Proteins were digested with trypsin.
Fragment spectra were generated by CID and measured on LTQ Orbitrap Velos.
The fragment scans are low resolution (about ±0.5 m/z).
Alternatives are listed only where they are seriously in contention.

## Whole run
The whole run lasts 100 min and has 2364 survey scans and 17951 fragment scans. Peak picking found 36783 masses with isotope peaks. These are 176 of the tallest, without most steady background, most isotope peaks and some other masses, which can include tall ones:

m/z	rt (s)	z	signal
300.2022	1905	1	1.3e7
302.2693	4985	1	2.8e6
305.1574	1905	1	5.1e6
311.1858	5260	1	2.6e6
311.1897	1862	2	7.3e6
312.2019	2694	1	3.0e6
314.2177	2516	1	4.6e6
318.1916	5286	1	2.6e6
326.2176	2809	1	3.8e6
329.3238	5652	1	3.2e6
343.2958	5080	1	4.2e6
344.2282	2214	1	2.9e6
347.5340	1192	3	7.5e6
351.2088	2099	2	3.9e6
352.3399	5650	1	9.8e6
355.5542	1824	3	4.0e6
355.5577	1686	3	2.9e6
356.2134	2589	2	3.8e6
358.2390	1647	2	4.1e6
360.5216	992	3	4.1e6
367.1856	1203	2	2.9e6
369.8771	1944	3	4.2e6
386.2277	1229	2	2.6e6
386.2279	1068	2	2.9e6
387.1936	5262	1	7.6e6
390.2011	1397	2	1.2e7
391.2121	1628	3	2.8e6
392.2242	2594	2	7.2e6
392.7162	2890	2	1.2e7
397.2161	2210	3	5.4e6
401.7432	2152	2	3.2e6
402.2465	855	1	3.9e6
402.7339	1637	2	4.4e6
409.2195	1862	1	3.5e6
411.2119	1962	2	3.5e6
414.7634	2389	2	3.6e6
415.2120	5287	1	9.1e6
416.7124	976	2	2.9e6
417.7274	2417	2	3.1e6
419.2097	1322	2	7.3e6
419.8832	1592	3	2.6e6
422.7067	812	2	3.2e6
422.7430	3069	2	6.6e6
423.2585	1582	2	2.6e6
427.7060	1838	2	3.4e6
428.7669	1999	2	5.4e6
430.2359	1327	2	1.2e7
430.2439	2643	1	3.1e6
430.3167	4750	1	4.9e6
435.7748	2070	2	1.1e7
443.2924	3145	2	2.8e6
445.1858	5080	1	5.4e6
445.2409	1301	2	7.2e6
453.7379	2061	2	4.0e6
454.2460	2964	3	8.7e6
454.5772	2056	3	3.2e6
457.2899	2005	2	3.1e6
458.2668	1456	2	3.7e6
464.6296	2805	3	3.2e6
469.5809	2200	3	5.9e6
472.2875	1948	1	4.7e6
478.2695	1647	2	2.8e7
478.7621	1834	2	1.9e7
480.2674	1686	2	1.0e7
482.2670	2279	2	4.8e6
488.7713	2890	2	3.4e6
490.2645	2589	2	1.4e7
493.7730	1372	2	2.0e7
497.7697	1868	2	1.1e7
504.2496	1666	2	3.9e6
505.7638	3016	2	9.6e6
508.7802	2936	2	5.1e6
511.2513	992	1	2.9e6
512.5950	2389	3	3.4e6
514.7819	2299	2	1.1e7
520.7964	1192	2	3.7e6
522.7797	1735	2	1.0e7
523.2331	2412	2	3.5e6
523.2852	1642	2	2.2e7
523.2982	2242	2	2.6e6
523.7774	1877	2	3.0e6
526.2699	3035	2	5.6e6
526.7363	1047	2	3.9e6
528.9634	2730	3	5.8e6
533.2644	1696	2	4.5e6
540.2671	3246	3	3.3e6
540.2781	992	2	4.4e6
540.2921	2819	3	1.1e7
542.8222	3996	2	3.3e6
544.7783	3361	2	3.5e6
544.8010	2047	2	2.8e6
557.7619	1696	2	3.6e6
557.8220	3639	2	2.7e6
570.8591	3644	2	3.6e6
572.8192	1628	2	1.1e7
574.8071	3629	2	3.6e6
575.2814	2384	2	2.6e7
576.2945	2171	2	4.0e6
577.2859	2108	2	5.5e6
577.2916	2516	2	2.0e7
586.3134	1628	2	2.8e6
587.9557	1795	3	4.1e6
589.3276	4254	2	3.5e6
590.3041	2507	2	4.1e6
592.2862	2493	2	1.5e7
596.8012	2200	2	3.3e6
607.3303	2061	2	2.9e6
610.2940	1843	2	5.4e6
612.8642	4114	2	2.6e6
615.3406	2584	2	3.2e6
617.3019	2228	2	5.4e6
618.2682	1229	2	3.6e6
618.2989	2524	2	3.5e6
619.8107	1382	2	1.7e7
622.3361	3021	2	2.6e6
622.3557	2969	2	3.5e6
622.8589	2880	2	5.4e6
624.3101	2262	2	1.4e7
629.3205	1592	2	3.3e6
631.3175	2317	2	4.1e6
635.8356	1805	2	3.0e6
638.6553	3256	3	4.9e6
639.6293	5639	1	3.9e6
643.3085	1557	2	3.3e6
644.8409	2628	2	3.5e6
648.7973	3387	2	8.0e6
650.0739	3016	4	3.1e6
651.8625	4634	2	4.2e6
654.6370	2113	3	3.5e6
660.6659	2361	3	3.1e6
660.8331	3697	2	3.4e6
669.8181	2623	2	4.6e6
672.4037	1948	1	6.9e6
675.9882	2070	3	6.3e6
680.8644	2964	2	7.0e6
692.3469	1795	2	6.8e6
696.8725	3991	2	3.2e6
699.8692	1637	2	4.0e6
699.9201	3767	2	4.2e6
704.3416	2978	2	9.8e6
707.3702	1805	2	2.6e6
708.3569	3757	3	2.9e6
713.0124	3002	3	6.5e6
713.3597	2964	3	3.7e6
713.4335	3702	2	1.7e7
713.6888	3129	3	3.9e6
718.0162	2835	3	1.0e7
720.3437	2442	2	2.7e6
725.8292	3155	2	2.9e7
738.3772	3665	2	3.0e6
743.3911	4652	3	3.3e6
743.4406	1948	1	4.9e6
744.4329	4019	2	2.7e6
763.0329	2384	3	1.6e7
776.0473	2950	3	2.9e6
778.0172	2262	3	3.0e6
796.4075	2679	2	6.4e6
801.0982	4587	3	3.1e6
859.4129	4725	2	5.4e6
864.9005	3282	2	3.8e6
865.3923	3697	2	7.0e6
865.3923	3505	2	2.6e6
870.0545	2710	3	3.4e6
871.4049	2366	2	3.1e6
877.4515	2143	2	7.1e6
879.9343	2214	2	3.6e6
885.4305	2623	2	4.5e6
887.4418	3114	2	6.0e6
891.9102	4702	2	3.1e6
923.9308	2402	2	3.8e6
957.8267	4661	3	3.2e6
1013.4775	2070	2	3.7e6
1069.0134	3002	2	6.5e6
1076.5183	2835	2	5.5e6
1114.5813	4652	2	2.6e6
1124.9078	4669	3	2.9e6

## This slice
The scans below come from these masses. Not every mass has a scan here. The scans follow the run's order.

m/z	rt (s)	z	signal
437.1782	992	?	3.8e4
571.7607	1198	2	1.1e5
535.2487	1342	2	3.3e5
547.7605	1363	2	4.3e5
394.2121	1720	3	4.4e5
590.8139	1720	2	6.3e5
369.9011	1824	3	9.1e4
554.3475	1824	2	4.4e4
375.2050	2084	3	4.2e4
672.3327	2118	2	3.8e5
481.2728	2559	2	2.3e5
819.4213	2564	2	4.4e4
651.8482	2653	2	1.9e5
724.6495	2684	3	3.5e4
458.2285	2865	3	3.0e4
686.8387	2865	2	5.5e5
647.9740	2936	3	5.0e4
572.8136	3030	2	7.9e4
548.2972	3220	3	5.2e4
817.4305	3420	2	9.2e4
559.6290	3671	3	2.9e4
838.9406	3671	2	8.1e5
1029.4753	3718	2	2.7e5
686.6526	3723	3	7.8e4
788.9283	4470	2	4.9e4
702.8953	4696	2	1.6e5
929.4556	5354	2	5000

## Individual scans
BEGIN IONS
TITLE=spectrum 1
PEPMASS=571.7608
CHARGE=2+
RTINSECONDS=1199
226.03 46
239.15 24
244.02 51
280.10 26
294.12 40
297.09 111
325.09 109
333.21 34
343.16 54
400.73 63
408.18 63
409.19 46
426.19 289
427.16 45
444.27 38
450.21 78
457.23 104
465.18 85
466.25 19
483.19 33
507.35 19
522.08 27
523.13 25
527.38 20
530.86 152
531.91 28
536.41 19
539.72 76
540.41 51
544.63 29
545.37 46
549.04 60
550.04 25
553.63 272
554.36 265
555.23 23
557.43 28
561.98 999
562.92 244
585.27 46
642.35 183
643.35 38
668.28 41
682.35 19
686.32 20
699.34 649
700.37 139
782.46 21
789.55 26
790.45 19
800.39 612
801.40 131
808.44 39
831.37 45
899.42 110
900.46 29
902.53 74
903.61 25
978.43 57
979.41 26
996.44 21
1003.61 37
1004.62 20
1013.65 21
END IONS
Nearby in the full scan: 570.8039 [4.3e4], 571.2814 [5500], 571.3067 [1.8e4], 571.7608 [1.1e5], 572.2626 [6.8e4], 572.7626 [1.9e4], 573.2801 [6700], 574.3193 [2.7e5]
Ranking:
- ENVTGGQYM(+15.99)K - 99%
Fragment ions: 294.12 (y2 +M(+15.99)K), 457.23 (y3 +Y), 585.27 (y4 +Q), 642.35 (y5 +G), 699.34 (y6 +G), 800.39 (y7 +T), 400.73 (y7 2+), 899.42 (y8 +V), 450.21 (y8 2+), 244.02 (b2 +EN), 343.16 (b3 +V), 444.27 (b4 +T), 686.32 (b7 +GGQ), 682.35 (y6-NH3), 782.46 (y7-H2O), 226.03 (b2-H2O), 325.09 (b3-H2O), 426.19 (b4-H2O), 483.19 (b5-H2O), 668.28 (b7-H2O), 831.37 (b8-H2O), 978.43 (b9-H2O), 643.35 (y5 13C), 700.37 (y6 13C), 801.40 (y7 13C), 900.46 (y8 13C)

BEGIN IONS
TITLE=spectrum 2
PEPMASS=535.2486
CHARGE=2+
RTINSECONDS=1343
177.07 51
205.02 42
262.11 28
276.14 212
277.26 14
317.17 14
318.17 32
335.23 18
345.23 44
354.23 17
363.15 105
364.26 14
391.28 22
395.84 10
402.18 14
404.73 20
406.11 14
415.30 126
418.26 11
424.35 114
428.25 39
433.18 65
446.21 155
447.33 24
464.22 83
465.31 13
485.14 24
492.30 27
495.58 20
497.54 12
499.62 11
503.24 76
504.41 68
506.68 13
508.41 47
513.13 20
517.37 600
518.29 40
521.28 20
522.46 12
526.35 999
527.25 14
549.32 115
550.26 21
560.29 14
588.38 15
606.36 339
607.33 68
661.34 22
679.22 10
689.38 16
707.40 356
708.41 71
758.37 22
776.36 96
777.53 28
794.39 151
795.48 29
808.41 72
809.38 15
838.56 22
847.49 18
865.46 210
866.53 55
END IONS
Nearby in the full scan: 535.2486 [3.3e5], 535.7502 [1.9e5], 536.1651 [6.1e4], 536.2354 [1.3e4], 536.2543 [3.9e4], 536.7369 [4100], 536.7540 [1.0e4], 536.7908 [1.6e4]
Ranking:
- GFGTTGGTDTR - 99%
Fragment ions: 276.14 (y2 +TR), 391.28 (y3 +D), 492.30 (y4 +T), 549.32 (y5 +G), 606.36 (y6 +G), 707.40 (y7 +T), 808.41 (y8 +T), 865.46 (y9 +G), 205.02 (b2 +GF), 262.11 (b3 +G), 363.15 (b4 +T), 464.22 (b5 +T), 794.39 (b9), 424.35 (y9-H2O 2+), 345.23 (b4-H2O), 446.21 (b5-H2O), 503.24 (b6-H2O), 661.34 (b8-H2O), 776.36 (b9-H2O), 177.07 (a2), 526.35 (precursor-H2O 2+), 364.26 (b4 13C), 447.33 (b5-H2O 13C), 465.31 (b5 13C), 607.33 (y6 13C), 708.41 (y7 13C), 777.53 (b9-H2O 13C), 795.48 (b9 13C), 809.38 (y8 13C), 866.53 (y9 13C)

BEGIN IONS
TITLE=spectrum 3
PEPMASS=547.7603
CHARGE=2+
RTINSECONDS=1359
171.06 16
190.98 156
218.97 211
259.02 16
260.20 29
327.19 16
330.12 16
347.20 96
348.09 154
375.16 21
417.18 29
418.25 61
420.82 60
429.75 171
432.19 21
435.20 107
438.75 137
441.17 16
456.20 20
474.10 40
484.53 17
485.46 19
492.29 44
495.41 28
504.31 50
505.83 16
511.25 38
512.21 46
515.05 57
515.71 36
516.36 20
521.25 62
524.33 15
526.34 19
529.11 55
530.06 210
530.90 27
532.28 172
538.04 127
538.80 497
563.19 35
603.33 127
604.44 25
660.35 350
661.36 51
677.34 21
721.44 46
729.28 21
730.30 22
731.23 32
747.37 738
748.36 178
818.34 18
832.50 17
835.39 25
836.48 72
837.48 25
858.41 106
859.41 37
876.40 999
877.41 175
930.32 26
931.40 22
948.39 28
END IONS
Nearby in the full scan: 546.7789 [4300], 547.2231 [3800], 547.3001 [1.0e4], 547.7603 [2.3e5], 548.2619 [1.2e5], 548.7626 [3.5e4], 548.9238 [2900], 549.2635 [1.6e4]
Ranking:
- SMESGANASLK - 99%
Fragment ions: 260.20 (y2 +LK), 347.20 (y3 +S), 418.25 (y4 +A), 532.28 (y5 +N), 603.33 (y6 +A), 660.35 (y7 +G), 747.37 (y8 +S), 876.40 (y9 +E), 438.75 (y9 2+), 504.31 (y10 2+ +M), 218.97 (b2 +SM), 348.09 (b3 +E), 435.20 (b4 +S), 492.29 (b5 +G), 563.19 (b6 +A), 677.34 (b7 +N), 835.39 (b9 +AS), 948.39 (b10 +L), 729.28 (y8-H2O), 858.41 (y9-H2O), 429.75 (y9-H2O 2+), 417.18 (b4-H2O), 474.10 (b5-H2O), 731.23 (b8-NH3), 930.32 (b10-H2O), 190.98 (a2), 538.80 (precursor-H2O 2+), 604.44 (y6 13C), 661.36 (y7 13C), 877.41 (y9 13C)

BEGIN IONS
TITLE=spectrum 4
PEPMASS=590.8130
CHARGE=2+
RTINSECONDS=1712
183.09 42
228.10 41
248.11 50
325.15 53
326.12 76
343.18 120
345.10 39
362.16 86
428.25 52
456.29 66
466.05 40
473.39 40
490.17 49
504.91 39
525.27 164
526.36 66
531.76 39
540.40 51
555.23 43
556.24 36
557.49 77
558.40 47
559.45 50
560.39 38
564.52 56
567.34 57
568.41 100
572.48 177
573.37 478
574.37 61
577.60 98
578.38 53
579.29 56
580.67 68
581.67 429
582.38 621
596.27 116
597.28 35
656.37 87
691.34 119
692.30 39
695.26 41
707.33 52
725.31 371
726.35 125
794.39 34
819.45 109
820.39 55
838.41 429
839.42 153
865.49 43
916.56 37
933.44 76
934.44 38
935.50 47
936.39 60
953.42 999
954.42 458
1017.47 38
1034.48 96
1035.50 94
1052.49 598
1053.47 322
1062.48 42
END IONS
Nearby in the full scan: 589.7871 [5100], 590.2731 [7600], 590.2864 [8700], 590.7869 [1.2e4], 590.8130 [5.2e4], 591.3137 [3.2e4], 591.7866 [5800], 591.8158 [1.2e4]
Ranking:
- KVDLEAYNTK - 99%
Fragment ions: 248.11 (y2 +TK), 362.16 (y3 +N), 525.27 (y4 +Y), 596.27 (y5 +A), 725.31 (y6 +E), 838.41 (y7 +L), 953.42 (y8 +D), 1052.49 (y9 +V), 228.10 (b2 +KV), 343.18 (b3 +D), 456.29 (b4 +L), 656.37 (b6 +EA), 819.45 (b7 +Y), 933.44 (b8 +N), 1034.48 (b9 +T), 345.10 (y3-NH3), 579.29 (y5-NH3), 707.33 (y6-H2O), 935.50 (y8-H2O), 936.39 (y8-NH3), 325.15 (b3-H2O), 326.12 (b3-NH3), 567.34 (b5-H2O), 568.41 (b5-NH3), 1017.47 (b9-NH3), 428.25 (a4), 581.67 (precursor-H2O 2+), 526.36 (y4 13C), 597.28 (y5 13C), 726.35 (y6 13C), 839.42 (y7 13C), 934.44 (b8 13C), 954.42 (y8 13C), 1053.47 (y9 13C)

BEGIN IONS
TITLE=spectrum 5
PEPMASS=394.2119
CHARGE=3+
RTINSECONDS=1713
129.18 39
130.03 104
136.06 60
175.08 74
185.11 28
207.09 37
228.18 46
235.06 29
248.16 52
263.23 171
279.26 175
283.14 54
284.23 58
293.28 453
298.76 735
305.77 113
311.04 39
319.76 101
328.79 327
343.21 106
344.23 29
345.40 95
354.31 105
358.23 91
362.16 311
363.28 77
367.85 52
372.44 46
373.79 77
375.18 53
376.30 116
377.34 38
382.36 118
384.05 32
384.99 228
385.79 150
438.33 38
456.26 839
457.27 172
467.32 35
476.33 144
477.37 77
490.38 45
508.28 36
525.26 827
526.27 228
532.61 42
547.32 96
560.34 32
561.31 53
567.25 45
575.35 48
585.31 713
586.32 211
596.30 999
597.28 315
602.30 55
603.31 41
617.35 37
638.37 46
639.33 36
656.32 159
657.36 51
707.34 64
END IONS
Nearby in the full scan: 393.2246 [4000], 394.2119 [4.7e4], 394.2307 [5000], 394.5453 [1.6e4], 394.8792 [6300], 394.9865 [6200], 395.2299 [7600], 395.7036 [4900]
Same neutral mass as scan 4, in a different charge state and at about the same time. Recurring here: that scan's b2, b3, b4, b6, y2, y3, y4 and y5.
Ranking:
- KVDLEAYNTK - 99%
Fragment ions: 248.16 (y2 +TK), 362.16 (y3 +N), 525.26 (y4 +Y), 263.23 (y4 2+), 596.30 (y5 +A), 298.76 (y5 2+), 228.18 (b2 +KV), 343.21 (b3 +D), 456.26 (b4 +L), 585.31 (b5 +E), 293.28 (b5 2+), 656.32 (b6 +A), 328.79 (b6 2+), 467.32 (b8 2+ +YN), 130.03 (y1-NH3), 354.31 (y6-H2O 2+), 567.25 (b5-H2O), 638.37 (b6-H2O), 319.76 (b6-H2O 2+), 136.06 (imm. Y), 457.27 (b4 13C), 526.27 (y4 13C), 586.32 (b5 13C), 597.28 (y5 13C), 657.36 (b6 13C)

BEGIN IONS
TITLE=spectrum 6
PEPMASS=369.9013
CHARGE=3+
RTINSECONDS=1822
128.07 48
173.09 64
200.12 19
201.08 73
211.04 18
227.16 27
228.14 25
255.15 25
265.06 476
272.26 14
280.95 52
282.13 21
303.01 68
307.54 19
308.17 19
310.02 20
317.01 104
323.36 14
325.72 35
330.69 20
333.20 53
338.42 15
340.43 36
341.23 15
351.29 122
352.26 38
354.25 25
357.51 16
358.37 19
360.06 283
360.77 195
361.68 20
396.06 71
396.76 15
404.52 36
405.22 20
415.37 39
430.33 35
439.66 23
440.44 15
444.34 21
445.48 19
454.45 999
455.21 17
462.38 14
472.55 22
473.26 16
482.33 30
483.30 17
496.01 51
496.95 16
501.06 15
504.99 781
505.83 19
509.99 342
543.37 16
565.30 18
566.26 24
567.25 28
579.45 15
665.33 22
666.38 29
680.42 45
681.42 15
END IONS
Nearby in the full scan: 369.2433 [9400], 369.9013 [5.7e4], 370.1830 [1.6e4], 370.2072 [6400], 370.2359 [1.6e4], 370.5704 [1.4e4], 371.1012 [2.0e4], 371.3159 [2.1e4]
Ranking:
- VTVQHILVAK - 99%
Fragment ions: 317.01 (y3 +VAK), 430.33 (y4 +L), 680.42 (y6 +HI), 454.45 (y8 2+ +VQ), 504.99 (y9 2+ +T), 173.09 (a2), 681.42 (y6 13C)

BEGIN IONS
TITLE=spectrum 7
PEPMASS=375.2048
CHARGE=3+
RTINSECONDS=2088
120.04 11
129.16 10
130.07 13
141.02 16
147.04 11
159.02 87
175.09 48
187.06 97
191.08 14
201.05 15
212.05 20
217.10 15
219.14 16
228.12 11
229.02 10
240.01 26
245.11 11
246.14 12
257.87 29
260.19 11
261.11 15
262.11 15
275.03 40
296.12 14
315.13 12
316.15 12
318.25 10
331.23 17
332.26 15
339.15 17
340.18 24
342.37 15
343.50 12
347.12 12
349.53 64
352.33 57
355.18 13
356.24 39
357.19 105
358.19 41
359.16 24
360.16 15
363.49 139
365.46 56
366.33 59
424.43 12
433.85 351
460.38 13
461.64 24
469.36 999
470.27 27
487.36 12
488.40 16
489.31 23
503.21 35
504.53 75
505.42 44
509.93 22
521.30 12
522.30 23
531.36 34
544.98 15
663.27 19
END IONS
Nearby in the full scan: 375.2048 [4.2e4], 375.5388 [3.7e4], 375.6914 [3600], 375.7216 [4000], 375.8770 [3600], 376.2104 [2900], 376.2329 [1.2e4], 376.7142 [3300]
Ranking:
- DAAYSIIDKK - 98%
Fragment ions: 275.03 (y2 +KK), 503.21 (y4 +ID), 352.33 (y6 2+ +SI), 433.85 (y7 2+ +Y), 469.36 (y8 2+ +A), 187.06 (b2 +DA), 257.87 (b3 +A), 489.31 (b9 2+), 240.01 (b3-H2O), 159.02 (a2)

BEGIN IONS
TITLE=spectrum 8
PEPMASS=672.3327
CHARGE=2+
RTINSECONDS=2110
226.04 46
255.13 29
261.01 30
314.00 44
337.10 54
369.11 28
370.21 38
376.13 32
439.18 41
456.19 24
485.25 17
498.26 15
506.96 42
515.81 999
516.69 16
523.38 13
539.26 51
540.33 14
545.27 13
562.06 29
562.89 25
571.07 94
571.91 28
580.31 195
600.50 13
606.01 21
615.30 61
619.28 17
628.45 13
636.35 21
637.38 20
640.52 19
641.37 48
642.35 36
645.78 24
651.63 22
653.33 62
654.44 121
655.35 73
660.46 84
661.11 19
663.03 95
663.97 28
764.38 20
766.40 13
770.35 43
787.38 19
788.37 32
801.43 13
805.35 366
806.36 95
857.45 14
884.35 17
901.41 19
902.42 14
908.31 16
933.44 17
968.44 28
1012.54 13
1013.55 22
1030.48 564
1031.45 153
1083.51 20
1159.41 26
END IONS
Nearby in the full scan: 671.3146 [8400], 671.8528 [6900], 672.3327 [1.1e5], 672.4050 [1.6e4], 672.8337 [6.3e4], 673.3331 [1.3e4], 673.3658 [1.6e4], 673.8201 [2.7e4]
Ranking:
- ALEPQPQGFDNK - 99%
Fragment ions: 261.01 (y2 +NK), 376.13 (y3 +D), 580.31 (y5 +GF), 805.35 (y7 +PQ), 1030.48 (y9 +PQ), 515.81 (y9 2+), 539.26 (b5), 636.35 (b6 +P), 764.38 (b7 +Q), 968.44 (b9 +GF), 1083.51 (b10 +D), 788.37 (y7-NH3), 1013.55 (y9-NH3), 663.03 (precursor-H2O 2+), 540.33 (b5 13C), 806.36 (y7 13C), 1031.45 (y9 13C)

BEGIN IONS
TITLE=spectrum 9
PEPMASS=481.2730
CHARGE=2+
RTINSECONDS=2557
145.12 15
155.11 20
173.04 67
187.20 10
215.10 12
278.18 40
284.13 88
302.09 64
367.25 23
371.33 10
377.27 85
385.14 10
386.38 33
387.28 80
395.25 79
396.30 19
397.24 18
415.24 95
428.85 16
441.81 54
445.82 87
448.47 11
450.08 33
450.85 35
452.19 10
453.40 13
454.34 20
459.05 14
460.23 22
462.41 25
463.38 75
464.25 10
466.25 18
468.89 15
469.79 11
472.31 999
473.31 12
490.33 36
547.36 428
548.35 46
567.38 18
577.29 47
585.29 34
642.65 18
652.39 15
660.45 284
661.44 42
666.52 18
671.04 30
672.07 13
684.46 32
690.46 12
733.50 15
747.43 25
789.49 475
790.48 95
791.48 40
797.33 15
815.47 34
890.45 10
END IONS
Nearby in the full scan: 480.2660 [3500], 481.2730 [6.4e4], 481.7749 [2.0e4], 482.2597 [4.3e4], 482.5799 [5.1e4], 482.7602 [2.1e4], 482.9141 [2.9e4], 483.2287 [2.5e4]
Ranking:
- ATEIGIVMK - 99%
Fragment ions: 278.18 (y2 +MK), 377.27 (y3 +V), 490.33 (y4 +I), 547.36 (y5 +G), 660.45 (y6 +I), 789.49 (y7 +E), 395.25 (y7 2+), 445.82 (y8 2+ +T), 173.04 (b2 +AT), 302.09 (b3 +E), 415.24 (b4 +I), 585.29 (b6 +GI), 684.46 (b7 +V), 815.47 (b8 +M), 284.13 (b3-H2O), 454.34 (b5-H2O), 387.28 (a4), 548.35 (y5 13C), 661.44 (y6 13C), 790.48 (y7 13C)

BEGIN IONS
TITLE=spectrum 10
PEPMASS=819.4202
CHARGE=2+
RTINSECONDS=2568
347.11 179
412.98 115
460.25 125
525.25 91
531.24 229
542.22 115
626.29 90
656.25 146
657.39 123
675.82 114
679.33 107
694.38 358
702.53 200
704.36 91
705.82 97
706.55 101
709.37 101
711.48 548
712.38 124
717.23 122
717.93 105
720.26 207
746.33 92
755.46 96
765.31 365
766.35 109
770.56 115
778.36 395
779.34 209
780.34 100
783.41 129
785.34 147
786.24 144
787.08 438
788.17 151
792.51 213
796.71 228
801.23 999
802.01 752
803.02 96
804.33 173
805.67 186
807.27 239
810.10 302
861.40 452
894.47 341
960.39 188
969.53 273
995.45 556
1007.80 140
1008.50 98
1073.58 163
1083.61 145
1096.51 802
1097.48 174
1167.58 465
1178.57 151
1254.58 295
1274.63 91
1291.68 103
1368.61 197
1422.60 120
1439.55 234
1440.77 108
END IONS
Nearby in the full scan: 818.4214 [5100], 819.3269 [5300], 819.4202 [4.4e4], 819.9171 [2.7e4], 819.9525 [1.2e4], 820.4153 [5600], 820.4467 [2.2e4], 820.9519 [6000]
Ranking:
- VVANSATTEAYALAEK - 99%
Fragment ions: 347.11 (y3 +AEK), 460.25 (y4 +L), 531.24 (y5 +A), 694.38 (y6 +Y), 765.31 (y7 +A), 894.47 (y8 +E), 995.45 (y9 +T), 1096.51 (y10 +T), 1167.58 (y11 +A), 1254.58 (y12 +S), 1368.61 (y13 +N), 1439.55 (y14 +A), 542.22 (b6), 1178.57 (b12), 1291.68 (b13 +L), 1422.60 (y14-NH3), 711.48 (y14-H2O 2+), 525.25 (b6-NH3), 626.29 (b7-NH3), 1274.63 (b13-NH3), 810.10 (precursor-H2O 2+), 766.35 (y7 13C), 1097.48 (y10 13C)

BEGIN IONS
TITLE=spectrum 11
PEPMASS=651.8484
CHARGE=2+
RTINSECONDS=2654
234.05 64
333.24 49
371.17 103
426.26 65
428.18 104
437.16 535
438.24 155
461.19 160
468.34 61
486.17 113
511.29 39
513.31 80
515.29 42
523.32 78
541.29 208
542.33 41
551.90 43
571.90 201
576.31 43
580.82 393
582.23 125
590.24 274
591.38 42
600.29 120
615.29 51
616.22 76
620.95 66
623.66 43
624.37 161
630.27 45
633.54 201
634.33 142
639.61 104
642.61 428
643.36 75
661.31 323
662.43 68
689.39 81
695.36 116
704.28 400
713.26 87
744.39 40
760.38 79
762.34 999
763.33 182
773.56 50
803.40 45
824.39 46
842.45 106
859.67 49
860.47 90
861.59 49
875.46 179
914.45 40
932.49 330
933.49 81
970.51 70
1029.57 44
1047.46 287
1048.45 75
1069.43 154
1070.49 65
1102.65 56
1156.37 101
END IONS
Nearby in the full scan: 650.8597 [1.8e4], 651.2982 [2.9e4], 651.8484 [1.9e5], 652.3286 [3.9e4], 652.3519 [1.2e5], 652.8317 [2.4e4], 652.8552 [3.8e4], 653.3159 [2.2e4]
Ranking:
- AALDGLTAEQVSK - 99%
Fragment ions: 234.05 (y2 +SK), 333.24 (y3 +V), 461.19 (y4 +Q), 590.24 (y5 +E), 661.31 (y6 +A), 762.34 (y7 +T), 875.46 (y8 +L), 932.49 (y9 +G), 1047.46 (y10 +D), 580.82 (y11 2+ +L), 616.22 (y12 2+ +A), 371.17 (b4), 428.18 (b5 +G), 541.29 (b6 +L), 713.26 (b8 +TA), 842.45 (b9 +E), 970.51 (b10 +Q), 1069.43 (b11 +V), 744.39 (y7-H2O), 914.45 (y9-H2O), 1029.57 (y10-H2O), 571.90 (y11-H2O 2+), 523.32 (b6-H2O), 624.37 (b7-H2O), 695.36 (b8-H2O), 824.39 (b9-H2O), 513.31 (a6), 642.61 (precursor-H2O 2+), 542.33 (b6 13C), 591.38 (y5 13C), 662.43 (y6 13C), 763.33 (y7 13C), 933.49 (y9 13C), 1048.45 (y10 13C), 1070.49 (b11 13C)

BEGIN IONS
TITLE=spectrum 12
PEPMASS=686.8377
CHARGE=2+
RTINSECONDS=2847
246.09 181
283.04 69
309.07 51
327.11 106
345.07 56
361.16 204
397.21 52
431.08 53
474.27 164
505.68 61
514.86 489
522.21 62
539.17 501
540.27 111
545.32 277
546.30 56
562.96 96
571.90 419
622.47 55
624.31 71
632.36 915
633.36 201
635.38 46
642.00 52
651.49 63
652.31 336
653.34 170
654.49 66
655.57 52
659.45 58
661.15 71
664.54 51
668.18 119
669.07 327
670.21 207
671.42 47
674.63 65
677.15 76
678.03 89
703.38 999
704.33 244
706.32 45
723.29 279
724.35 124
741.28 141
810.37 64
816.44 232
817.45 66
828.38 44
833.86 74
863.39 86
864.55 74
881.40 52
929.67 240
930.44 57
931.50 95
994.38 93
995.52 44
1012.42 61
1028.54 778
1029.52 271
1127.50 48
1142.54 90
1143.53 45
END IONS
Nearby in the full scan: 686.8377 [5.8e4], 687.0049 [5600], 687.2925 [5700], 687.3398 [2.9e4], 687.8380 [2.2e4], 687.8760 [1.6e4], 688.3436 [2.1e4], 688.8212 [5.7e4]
Ranking:
- ETNPDLASAIDAR - 99%
Fragment ions: 246.09 (y2 +AR), 361.16 (y3 +D), 474.27 (y4 +I), 545.32 (y5 +A), 632.36 (y6 +S), 703.38 (y7 +A), 816.44 (y8 +L), 931.50 (y9 +D), 1028.54 (y10 +P), 514.86 (y10 2+), 1142.54 (y11 +N), 571.90 (y11 2+), 622.47 (y12 2+ +T), 345.07 (b3 +ETN), 741.28 (b7), 828.38 (b8 +S), 1012.42 (b10 +AI), 1127.50 (b11 +D), 562.96 (y11-H2O 2+), 327.11 (b3-H2O), 539.17 (b5-H2O), 652.31 (b6-H2O), 723.29 (b7-H2O), 810.37 (b8-H2O), 881.40 (b9-H2O), 994.38 (b10-H2O), 678.03 (precursor-H2O 2+), 546.30 (y5 13C), 633.36 (y6 13C), 653.34 (b6-H2O 13C), 704.33 (y7 13C), 817.45 (y8 13C), 1029.52 (y10 13C), 1143.53 (y11 13C)

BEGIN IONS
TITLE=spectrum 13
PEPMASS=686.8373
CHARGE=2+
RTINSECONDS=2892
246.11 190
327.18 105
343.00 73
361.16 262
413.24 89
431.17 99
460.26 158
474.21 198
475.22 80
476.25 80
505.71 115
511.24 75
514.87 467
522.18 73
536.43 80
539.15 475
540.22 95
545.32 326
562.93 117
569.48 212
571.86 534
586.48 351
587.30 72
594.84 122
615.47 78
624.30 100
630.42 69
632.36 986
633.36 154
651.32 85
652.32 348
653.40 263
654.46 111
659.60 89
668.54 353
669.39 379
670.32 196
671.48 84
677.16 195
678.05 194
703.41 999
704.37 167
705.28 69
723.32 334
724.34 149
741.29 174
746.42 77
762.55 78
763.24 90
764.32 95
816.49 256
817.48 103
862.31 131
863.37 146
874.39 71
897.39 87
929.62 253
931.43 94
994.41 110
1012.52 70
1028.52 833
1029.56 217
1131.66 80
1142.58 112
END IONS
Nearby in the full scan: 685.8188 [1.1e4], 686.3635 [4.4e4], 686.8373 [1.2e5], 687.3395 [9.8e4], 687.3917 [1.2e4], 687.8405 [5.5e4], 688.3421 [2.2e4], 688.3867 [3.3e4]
The same precursor as scan 12. Shared peaks include scan 12's y6, y7, y8, y9, y10, y10 2+, y11 and y11 2+.
Ranking:
- ETNPDLASAIDAR - 99%
Fragment ions: 246.11 (y2 +AR), 361.16 (y3 +D), 474.21 (y4 +I), 545.32 (y5 +A), 632.36 (y6 +S), 703.41 (y7 +A), 816.49 (y8 +L), 931.43 (y9 +D), 1028.52 (y10 +P), 514.87 (y10 2+), 1142.58 (y11 +N), 571.86 (y11 2+), 741.29 (b7), 1012.52 (b10 +SAI), 327.18 (b3-H2O), 539.15 (b5-H2O), 652.32 (b6-H2O), 723.32 (b7-H2O), 994.41 (b10-H2O), 475.22 (y4 13C), 633.36 (y6 13C), 704.37 (y7 13C), 817.48 (y8 13C), 1029.56 (y10 13C)

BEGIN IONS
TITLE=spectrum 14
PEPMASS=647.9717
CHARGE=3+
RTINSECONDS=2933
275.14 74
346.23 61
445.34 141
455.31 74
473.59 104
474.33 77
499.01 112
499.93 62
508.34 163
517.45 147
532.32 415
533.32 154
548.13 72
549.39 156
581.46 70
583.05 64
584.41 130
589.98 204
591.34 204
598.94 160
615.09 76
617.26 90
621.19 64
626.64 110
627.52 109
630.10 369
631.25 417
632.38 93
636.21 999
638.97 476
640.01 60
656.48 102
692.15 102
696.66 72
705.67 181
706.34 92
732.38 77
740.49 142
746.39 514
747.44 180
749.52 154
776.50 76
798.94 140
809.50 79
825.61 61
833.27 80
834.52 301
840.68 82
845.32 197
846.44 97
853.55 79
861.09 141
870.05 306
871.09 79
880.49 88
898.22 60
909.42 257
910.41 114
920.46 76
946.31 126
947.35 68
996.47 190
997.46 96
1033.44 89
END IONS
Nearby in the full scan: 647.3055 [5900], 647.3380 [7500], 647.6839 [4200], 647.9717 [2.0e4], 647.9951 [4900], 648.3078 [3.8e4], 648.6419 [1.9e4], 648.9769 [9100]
Ranking:
- DM(+15.99)KPEDITSYDVSVAAGK - 99%
Fragment ions: 275.14 (y3 +AGK), 346.23 (y4 +A), 445.34 (y5 +V), 532.32 (y6 +S), 631.25 (y7 +V), 746.39 (y8 +D), 909.42 (y9 +Y), 455.31 (y9 2+), 996.47 (y10 +S), 499.01 (y10 2+), 549.39 (y11 2+ +T), 776.50 (y15 2+), 840.68 (y16 2+ +K), 617.26 (b5), 732.38 (b6 +D), 845.32 (b7 +I), 946.31 (b8 +T), 473.59 (b8 2+), 1033.44 (b9 +S), 517.45 (b9 2+), 598.94 (b10 2+ +Y), 656.48 (b11 2+ +D), 705.67 (b12 2+ +V), 749.52 (b13 2+ +S), 798.94 (b14 2+ +V), 834.52 (b15 2+ +A), 870.05 (b16 2+ +A), 508.34 (b9-H2O 2+), 740.49 (b13-H2O 2+), 861.09 (b16-H2O 2+), 533.32 (y6 13C), 632.38 (y7 13C), 747.44 (y8 13C), 846.44 (b7 13C), 910.41 (y9 13C), 947.35 (b8 13C), 997.46 (y10 13C)

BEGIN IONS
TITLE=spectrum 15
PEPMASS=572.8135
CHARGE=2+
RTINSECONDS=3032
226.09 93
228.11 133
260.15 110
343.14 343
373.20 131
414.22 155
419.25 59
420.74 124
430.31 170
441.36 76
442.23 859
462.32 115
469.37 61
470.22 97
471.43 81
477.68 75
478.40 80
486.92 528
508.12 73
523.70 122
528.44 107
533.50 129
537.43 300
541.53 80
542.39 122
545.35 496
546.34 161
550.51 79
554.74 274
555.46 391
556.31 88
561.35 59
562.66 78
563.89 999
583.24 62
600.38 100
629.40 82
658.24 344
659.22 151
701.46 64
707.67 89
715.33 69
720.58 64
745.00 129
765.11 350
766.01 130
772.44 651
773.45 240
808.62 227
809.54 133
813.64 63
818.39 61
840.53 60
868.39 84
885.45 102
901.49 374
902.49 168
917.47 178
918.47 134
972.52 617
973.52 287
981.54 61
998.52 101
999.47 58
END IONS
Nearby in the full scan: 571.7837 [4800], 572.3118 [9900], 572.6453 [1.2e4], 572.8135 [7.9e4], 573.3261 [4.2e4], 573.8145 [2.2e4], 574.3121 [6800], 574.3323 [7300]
Ranking:
- ATAENLDGLLK - 99%
Fragment ions: 260.15 (y2 +LK), 430.31 (y4 +GL), 545.35 (y5 +D), 658.24 (y6 +L), 772.44 (y7 +N), 901.49 (y8 +E), 972.52 (y9 +A), 486.92 (y9 2+), 537.43 (y10 2+ +T), 600.38 (b6), 715.33 (b7 +D), 885.45 (b9 +GL), 998.52 (b10 +L), 226.09 (b3-H2O), 470.22 (b5-NH3), 583.24 (b6-NH3), 868.39 (b9-NH3), 981.54 (b10-NH3), 373.20 (b4 or y3), 563.89 (precursor-H2O 2+), 546.34 (y5 13C), 659.22 (y6 13C), 773.45 (y7 13C), 902.49 (y8 13C), 973.52 (y9 13C), 999.47 (b10 13C)

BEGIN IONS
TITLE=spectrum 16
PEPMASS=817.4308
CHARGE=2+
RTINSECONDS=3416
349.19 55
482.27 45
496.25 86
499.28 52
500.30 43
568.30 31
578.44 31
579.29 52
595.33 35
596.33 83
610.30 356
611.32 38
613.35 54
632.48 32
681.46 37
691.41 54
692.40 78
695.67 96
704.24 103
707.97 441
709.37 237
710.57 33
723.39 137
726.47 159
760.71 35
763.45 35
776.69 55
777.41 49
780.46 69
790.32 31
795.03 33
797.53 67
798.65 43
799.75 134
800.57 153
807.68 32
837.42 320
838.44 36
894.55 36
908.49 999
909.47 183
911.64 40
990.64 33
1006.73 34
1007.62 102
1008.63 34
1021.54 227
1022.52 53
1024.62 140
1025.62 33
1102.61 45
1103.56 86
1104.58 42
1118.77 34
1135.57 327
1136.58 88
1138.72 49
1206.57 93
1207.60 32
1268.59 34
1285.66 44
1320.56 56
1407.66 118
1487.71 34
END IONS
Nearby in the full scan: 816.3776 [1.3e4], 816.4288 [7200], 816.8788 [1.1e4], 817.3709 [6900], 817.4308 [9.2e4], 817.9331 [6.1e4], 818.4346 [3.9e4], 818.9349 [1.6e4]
Ranking:
- LLSNANIANINFSDK - 99%
Fragment ions: 349.19 (y3 +SDK), 496.25 (y4 +F), 610.30 (y5 +N), 723.39 (y6 +I), 837.42 (y7 +N), 908.49 (y8 +A), 1021.54 (y9 +I), 1135.57 (y10 +N), 568.30 (y10 2+), 1206.57 (y11 +A), 1407.66 (y13 +SN), 704.24 (y13 2+), 499.28 (b5), 613.35 (b6 +N), 726.47 (b7 +I), 797.53 (b8 +A), 911.64 (b9 +N), 1024.62 (b10 +I), 1138.72 (b11 +N), 1285.66 (b12 +F), 1487.71 (b14 +SD), 482.27 (b5-NH3), 595.33 (b6-H2O), 596.33 (b6-NH3), 709.37 (b7-NH3), 780.46 (b8-NH3), 894.55 (b9-NH3), 1006.73 (b10-H2O), 1007.62 (b10-NH3), 1268.59 (b12-NH3), 611.32 (y5 13C), 798.65 (b8 13C), 838.44 (y7 13C), 909.47 (y8 13C), 1008.63 (b10-NH3 13C), 1022.52 (y9 13C), 1025.62 (b10 13C), 1136.58 (y10 13C), 1207.60 (y11 13C)

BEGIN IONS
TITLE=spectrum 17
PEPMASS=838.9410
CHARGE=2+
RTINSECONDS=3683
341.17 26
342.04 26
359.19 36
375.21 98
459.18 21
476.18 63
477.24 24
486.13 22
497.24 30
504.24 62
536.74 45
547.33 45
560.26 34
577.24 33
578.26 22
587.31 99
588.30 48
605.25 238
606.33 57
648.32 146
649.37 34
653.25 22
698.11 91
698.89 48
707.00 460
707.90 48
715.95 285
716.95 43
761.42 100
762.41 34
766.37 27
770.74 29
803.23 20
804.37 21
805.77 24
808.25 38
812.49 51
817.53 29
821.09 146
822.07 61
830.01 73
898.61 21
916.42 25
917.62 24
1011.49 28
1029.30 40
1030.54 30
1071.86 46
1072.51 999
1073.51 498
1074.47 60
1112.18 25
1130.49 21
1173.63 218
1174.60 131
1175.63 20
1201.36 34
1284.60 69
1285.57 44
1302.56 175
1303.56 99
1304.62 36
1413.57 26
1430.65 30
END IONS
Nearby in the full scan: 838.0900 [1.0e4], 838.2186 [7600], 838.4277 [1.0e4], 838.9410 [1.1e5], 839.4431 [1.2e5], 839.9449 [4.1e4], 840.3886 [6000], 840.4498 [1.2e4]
Ranking:
- FVQETPDVITATLDK - 99%
Fragment ions: 547.33 (y5), 648.32 (y6 +T), 761.42 (y7 +I), 1072.51 (y10 +PDV), 536.74 (y10 2+), 1173.63 (y11 +T), 1430.65 (y13 +QE), 715.95 (y13 2+), 504.24 (b4), 605.25 (b5 +T), 916.42 (b8 +PDV), 1130.49 (b10 +IT), 459.18 (y4-NH3), 707.00 (y13-H2O 2+), 486.13 (b4-H2O), 1011.49 (b9-H2O), 577.24 (a5), 375.21 (y3 or b3), 587.31 (b5-H2O or y11 2+), 1302.56 (y12 or b12), 830.01 (precursor-H2O 2+), 606.33 (b5 13C), 649.37 (y6 13C), 762.41 (y7 13C), 1073.51 (y10 13C), 1174.60 (y11 13C)

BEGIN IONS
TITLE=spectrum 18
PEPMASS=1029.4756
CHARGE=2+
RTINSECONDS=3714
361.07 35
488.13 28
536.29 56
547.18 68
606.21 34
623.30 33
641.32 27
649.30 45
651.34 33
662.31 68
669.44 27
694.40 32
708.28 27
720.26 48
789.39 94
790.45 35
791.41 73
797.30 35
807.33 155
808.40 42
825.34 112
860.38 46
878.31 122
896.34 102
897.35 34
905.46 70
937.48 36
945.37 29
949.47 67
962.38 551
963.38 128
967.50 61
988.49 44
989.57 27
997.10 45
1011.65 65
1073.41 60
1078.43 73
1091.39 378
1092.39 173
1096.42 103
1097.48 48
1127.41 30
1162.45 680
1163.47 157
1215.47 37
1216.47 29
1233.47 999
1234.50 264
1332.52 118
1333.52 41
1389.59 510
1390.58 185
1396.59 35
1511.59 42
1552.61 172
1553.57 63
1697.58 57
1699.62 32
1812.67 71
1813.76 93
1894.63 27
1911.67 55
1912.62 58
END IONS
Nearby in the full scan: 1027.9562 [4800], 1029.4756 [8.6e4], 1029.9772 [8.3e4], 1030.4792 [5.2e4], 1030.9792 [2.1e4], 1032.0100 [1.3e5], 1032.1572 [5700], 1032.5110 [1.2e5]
Ranking:
- LASSFYGVAAEGNEDWDVK - 99%
Fragment ions: 361.07 (y3 +DVK), 547.18 (y4 +W), 662.31 (y5 +D), 791.41 (y6 +E), 905.46 (y7 +N), 962.38 (y8 +G), 1091.39 (y9 +E), 1162.45 (y10 +A), 1233.47 (y11 +A), 1332.52 (y12 +V), 1389.59 (y13 +G), 1552.61 (y14 +Y), 1699.62 (y15 +F), 937.48 (y17 2+ +SS), 825.34 (b8), 896.34 (b9 +A), 967.50 (b10 +A), 1096.42 (b11 +E), 1396.59 (b14 +GNE), 1511.59 (b15 +D), 1697.58 (b16 +W), 1812.67 (b17 +D), 1911.67 (b18 +V), 945.37 (y8-NH3), 1073.41 (y9-H2O), 1215.47 (y11-H2O), 488.13 (b5-H2O), 651.34 (b6-H2O), 708.28 (b7-H2O), 807.33 (b8-H2O), 878.31 (b9-H2O), 949.47 (b10-H2O), 1078.43 (b11-H2O), 641.32 (a6), 797.30 (a8), 808.40 (b8-H2O 13C), 897.35 (b9 13C), 963.38 (y8 13C), 1092.39 (y9 13C), 1097.48 (b11 13C), 1163.47 (y10 13C), 1234.50 (y11 13C), 1333.52 (y12 13C), 1390.58 (y13 13C), 1553.57 (y14 13C), 1813.76 (b17 13C), 1912.62 (b18 13C)

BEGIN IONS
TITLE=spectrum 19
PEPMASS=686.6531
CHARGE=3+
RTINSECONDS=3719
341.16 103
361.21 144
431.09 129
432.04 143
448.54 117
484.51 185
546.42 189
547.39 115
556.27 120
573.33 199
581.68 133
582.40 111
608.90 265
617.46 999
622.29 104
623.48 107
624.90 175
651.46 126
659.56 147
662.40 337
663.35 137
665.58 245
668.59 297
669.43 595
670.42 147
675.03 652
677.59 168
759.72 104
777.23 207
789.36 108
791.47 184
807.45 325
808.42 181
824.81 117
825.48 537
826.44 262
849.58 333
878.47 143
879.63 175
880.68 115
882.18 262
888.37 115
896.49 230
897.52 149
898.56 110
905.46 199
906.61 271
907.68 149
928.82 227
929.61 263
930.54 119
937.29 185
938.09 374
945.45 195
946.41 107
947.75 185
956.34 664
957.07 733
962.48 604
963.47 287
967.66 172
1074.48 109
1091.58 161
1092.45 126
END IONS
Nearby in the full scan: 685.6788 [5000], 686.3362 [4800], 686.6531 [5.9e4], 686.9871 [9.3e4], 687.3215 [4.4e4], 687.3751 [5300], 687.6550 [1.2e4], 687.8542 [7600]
The same neutral mass as scan 18, in a different charge state and at about the same time. Shared peaks include that scan's b9, y3, y4, y5, y6, y7, y8 and y9.
Ranking:
- LASSFYGVAAEGNEDWDVK - 99%
Fragment ions: 361.21 (y3 +DVK), 547.39 (y4 +W), 662.40 (y5 +D), 791.47 (y6 +E), 905.46 (y7 +N), 962.48 (y8 +G), 1091.58 (y9 +E), 546.42 (y9 2+), 617.46 (y11 2+ +AA), 669.43 (b6), 825.48 (b8 +GV), 896.49 (b9 +A), 484.51 (b10 2+ +A), 849.58 (b16 2+), 956.34 (b18 2+ +DV), 945.45 (y8-NH3), 807.45 (b8-H2O), 878.47 (b9-H2O), 663.35 (y5 13C), 670.42 (b6 13C), 808.42 (b8-H2O 13C), 826.44 (b8 13C), 897.52 (b9 13C), 946.41 (y8-NH3 13C), 963.47 (y8 13C), 1092.45 (y9 13C)

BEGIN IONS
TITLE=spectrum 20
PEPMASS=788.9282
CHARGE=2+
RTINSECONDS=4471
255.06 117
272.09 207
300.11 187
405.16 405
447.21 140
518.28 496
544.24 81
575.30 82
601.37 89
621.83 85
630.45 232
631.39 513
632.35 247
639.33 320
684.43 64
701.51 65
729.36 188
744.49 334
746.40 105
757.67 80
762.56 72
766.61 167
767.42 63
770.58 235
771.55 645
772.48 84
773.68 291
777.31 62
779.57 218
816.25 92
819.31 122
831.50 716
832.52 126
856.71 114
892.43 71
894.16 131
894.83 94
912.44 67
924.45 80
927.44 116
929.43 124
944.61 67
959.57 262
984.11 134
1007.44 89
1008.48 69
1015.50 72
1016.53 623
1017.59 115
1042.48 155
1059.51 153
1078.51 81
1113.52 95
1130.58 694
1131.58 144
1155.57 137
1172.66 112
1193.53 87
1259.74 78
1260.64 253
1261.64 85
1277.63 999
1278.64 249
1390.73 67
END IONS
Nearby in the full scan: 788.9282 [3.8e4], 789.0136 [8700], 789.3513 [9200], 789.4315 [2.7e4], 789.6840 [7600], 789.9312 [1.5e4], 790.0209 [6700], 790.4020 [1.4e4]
Ranking:
- WLFNGQSLLLTER - 99%
Fragment ions: 405.16 (y3 +TER), 518.28 (y4 +L), 631.39 (y5 +L), 744.49 (y6 +L), 831.50 (y7 +S), 959.57 (y8 +Q), 1016.53 (y9 +G), 1130.58 (y10 +N), 1277.63 (y11 +F), 639.33 (y11 2+), 1390.73 (y12 +L), 300.11 (b2 +WL), 447.21 (b3 +F), 746.40 (b6 +NGQ), 1059.51 (b9 +SLL), 1172.66 (b10 +L), 1113.52 (y10-NH3), 1259.74 (y11-H2O), 1260.64 (y11-NH3), 630.45 (y11-H2O 2+), 544.24 (b4-NH3), 601.37 (b5-NH3), 729.36 (b6-NH3), 816.25 (b7-NH3), 929.43 (b8-NH3), 1042.48 (b9-NH3), 1155.57 (b10-NH3), 272.09 (a2), 632.35 (y5 13C), 832.52 (y7 13C), 1017.59 (y9 13C), 1131.58 (y10 13C), 1261.64 (y11-NH3 13C), 1278.64 (y11 13C)

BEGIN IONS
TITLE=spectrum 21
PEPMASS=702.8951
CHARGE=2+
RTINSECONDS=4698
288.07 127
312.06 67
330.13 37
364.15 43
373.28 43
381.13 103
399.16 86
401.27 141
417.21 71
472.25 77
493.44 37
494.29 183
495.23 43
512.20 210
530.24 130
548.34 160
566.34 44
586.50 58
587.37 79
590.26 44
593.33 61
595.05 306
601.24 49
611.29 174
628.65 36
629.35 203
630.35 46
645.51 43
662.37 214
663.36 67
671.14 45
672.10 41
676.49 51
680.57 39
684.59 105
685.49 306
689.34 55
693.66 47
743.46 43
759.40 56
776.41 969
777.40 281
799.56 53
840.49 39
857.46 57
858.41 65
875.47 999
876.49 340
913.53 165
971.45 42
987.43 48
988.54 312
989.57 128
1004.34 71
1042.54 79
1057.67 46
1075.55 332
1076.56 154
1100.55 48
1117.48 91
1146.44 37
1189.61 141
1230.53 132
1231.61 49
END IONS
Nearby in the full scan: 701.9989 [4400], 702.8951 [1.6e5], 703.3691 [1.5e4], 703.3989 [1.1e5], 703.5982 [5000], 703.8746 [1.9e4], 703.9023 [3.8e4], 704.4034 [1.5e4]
Ranking:
- N(+0.98)TLSLVNNFIIR - 98%
Fragment ions: 288.07 (y2 +IR), 401.27 (y3 +I), 548.34 (y4 +F), 662.37 (y5 +N), 776.41 (y6 +N), 875.47 (y7 +V), 988.54 (y8 +L), 1075.55 (y9 +S), 595.05 (y10 2+ +L), 330.13 (b3 +N(+0.98)TL), 417.21 (b4 +S), 530.24 (b5 +L), 629.35 (b6 +V), 743.46 (b7 +N), 1004.34 (b9 +NF), 1117.48 (b10 +I), 1230.53 (b11 +I), 759.40 (y6-NH3), 858.41 (y7-NH3), 971.45 (y8-NH3), 1057.67 (y9-H2O), 312.06 (b3-H2O), 399.16 (b4-H2O), 512.20 (b5-H2O), 611.29 (b6-H2O), 840.49 (b8-NH3), 987.43 (b9-NH3), 1100.55 (b10-NH3), 630.35 (b6 13C), 663.36 (y5 13C), 777.40 (y6 13C), 876.49 (y7 13C), 989.57 (y8 13C), 1076.56 (y9 13C), 1231.61 (b11 13C)

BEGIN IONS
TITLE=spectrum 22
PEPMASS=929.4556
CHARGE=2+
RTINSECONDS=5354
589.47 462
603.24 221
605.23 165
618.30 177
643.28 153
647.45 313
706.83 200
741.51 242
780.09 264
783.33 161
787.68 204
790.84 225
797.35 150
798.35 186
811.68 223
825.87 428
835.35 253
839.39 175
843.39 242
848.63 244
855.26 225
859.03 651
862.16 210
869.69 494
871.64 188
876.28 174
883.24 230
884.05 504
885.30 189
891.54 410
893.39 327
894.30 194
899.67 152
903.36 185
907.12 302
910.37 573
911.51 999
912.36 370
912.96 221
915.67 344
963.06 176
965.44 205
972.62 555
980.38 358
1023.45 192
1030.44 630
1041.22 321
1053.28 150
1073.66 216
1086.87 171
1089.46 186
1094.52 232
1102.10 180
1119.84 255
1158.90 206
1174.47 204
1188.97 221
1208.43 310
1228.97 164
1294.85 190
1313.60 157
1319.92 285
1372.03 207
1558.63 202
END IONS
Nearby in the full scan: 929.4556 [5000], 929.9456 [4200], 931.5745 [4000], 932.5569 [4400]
Ranking: unknown

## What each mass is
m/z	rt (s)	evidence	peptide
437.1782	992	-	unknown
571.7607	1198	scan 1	ENVTGGQYM(+15.99)K
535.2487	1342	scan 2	GFGTTGGTDTR
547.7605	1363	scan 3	SMESGANASLK
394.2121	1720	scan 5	KVDLEAYNTK
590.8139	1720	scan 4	KVDLEAYNTK
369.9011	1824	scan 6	VTVQHILVAK
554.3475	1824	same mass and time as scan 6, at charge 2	VTVQHILVAK
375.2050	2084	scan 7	DAAYSIIDKK
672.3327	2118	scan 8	ALEPQPQGFDNK
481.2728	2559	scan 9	ATEIGIVMK
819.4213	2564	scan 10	VVANSATTEAYALAEK
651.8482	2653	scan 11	AALDGLTAEQVSK
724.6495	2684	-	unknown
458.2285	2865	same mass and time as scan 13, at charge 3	ETNPDLASAIDAR
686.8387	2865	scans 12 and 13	ETNPDLASAIDAR
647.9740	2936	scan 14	DM(+15.99)KPEDITSYDVSVAAGK
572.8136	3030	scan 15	ATAENLDGLLK
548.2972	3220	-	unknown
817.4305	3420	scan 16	LLSNANIANINFSDK
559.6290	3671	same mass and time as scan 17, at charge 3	FVQETPDVITATLDK
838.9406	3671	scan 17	FVQETPDVITATLDK
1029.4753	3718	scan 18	LASSFYGVAAEGNEDWDVK
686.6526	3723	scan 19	LASSFYGVAAEGNEDWDVK
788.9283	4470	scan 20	WLFNGQSLLLTER
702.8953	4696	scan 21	N(+0.98)TLSLVNNFIIR
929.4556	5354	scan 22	unknown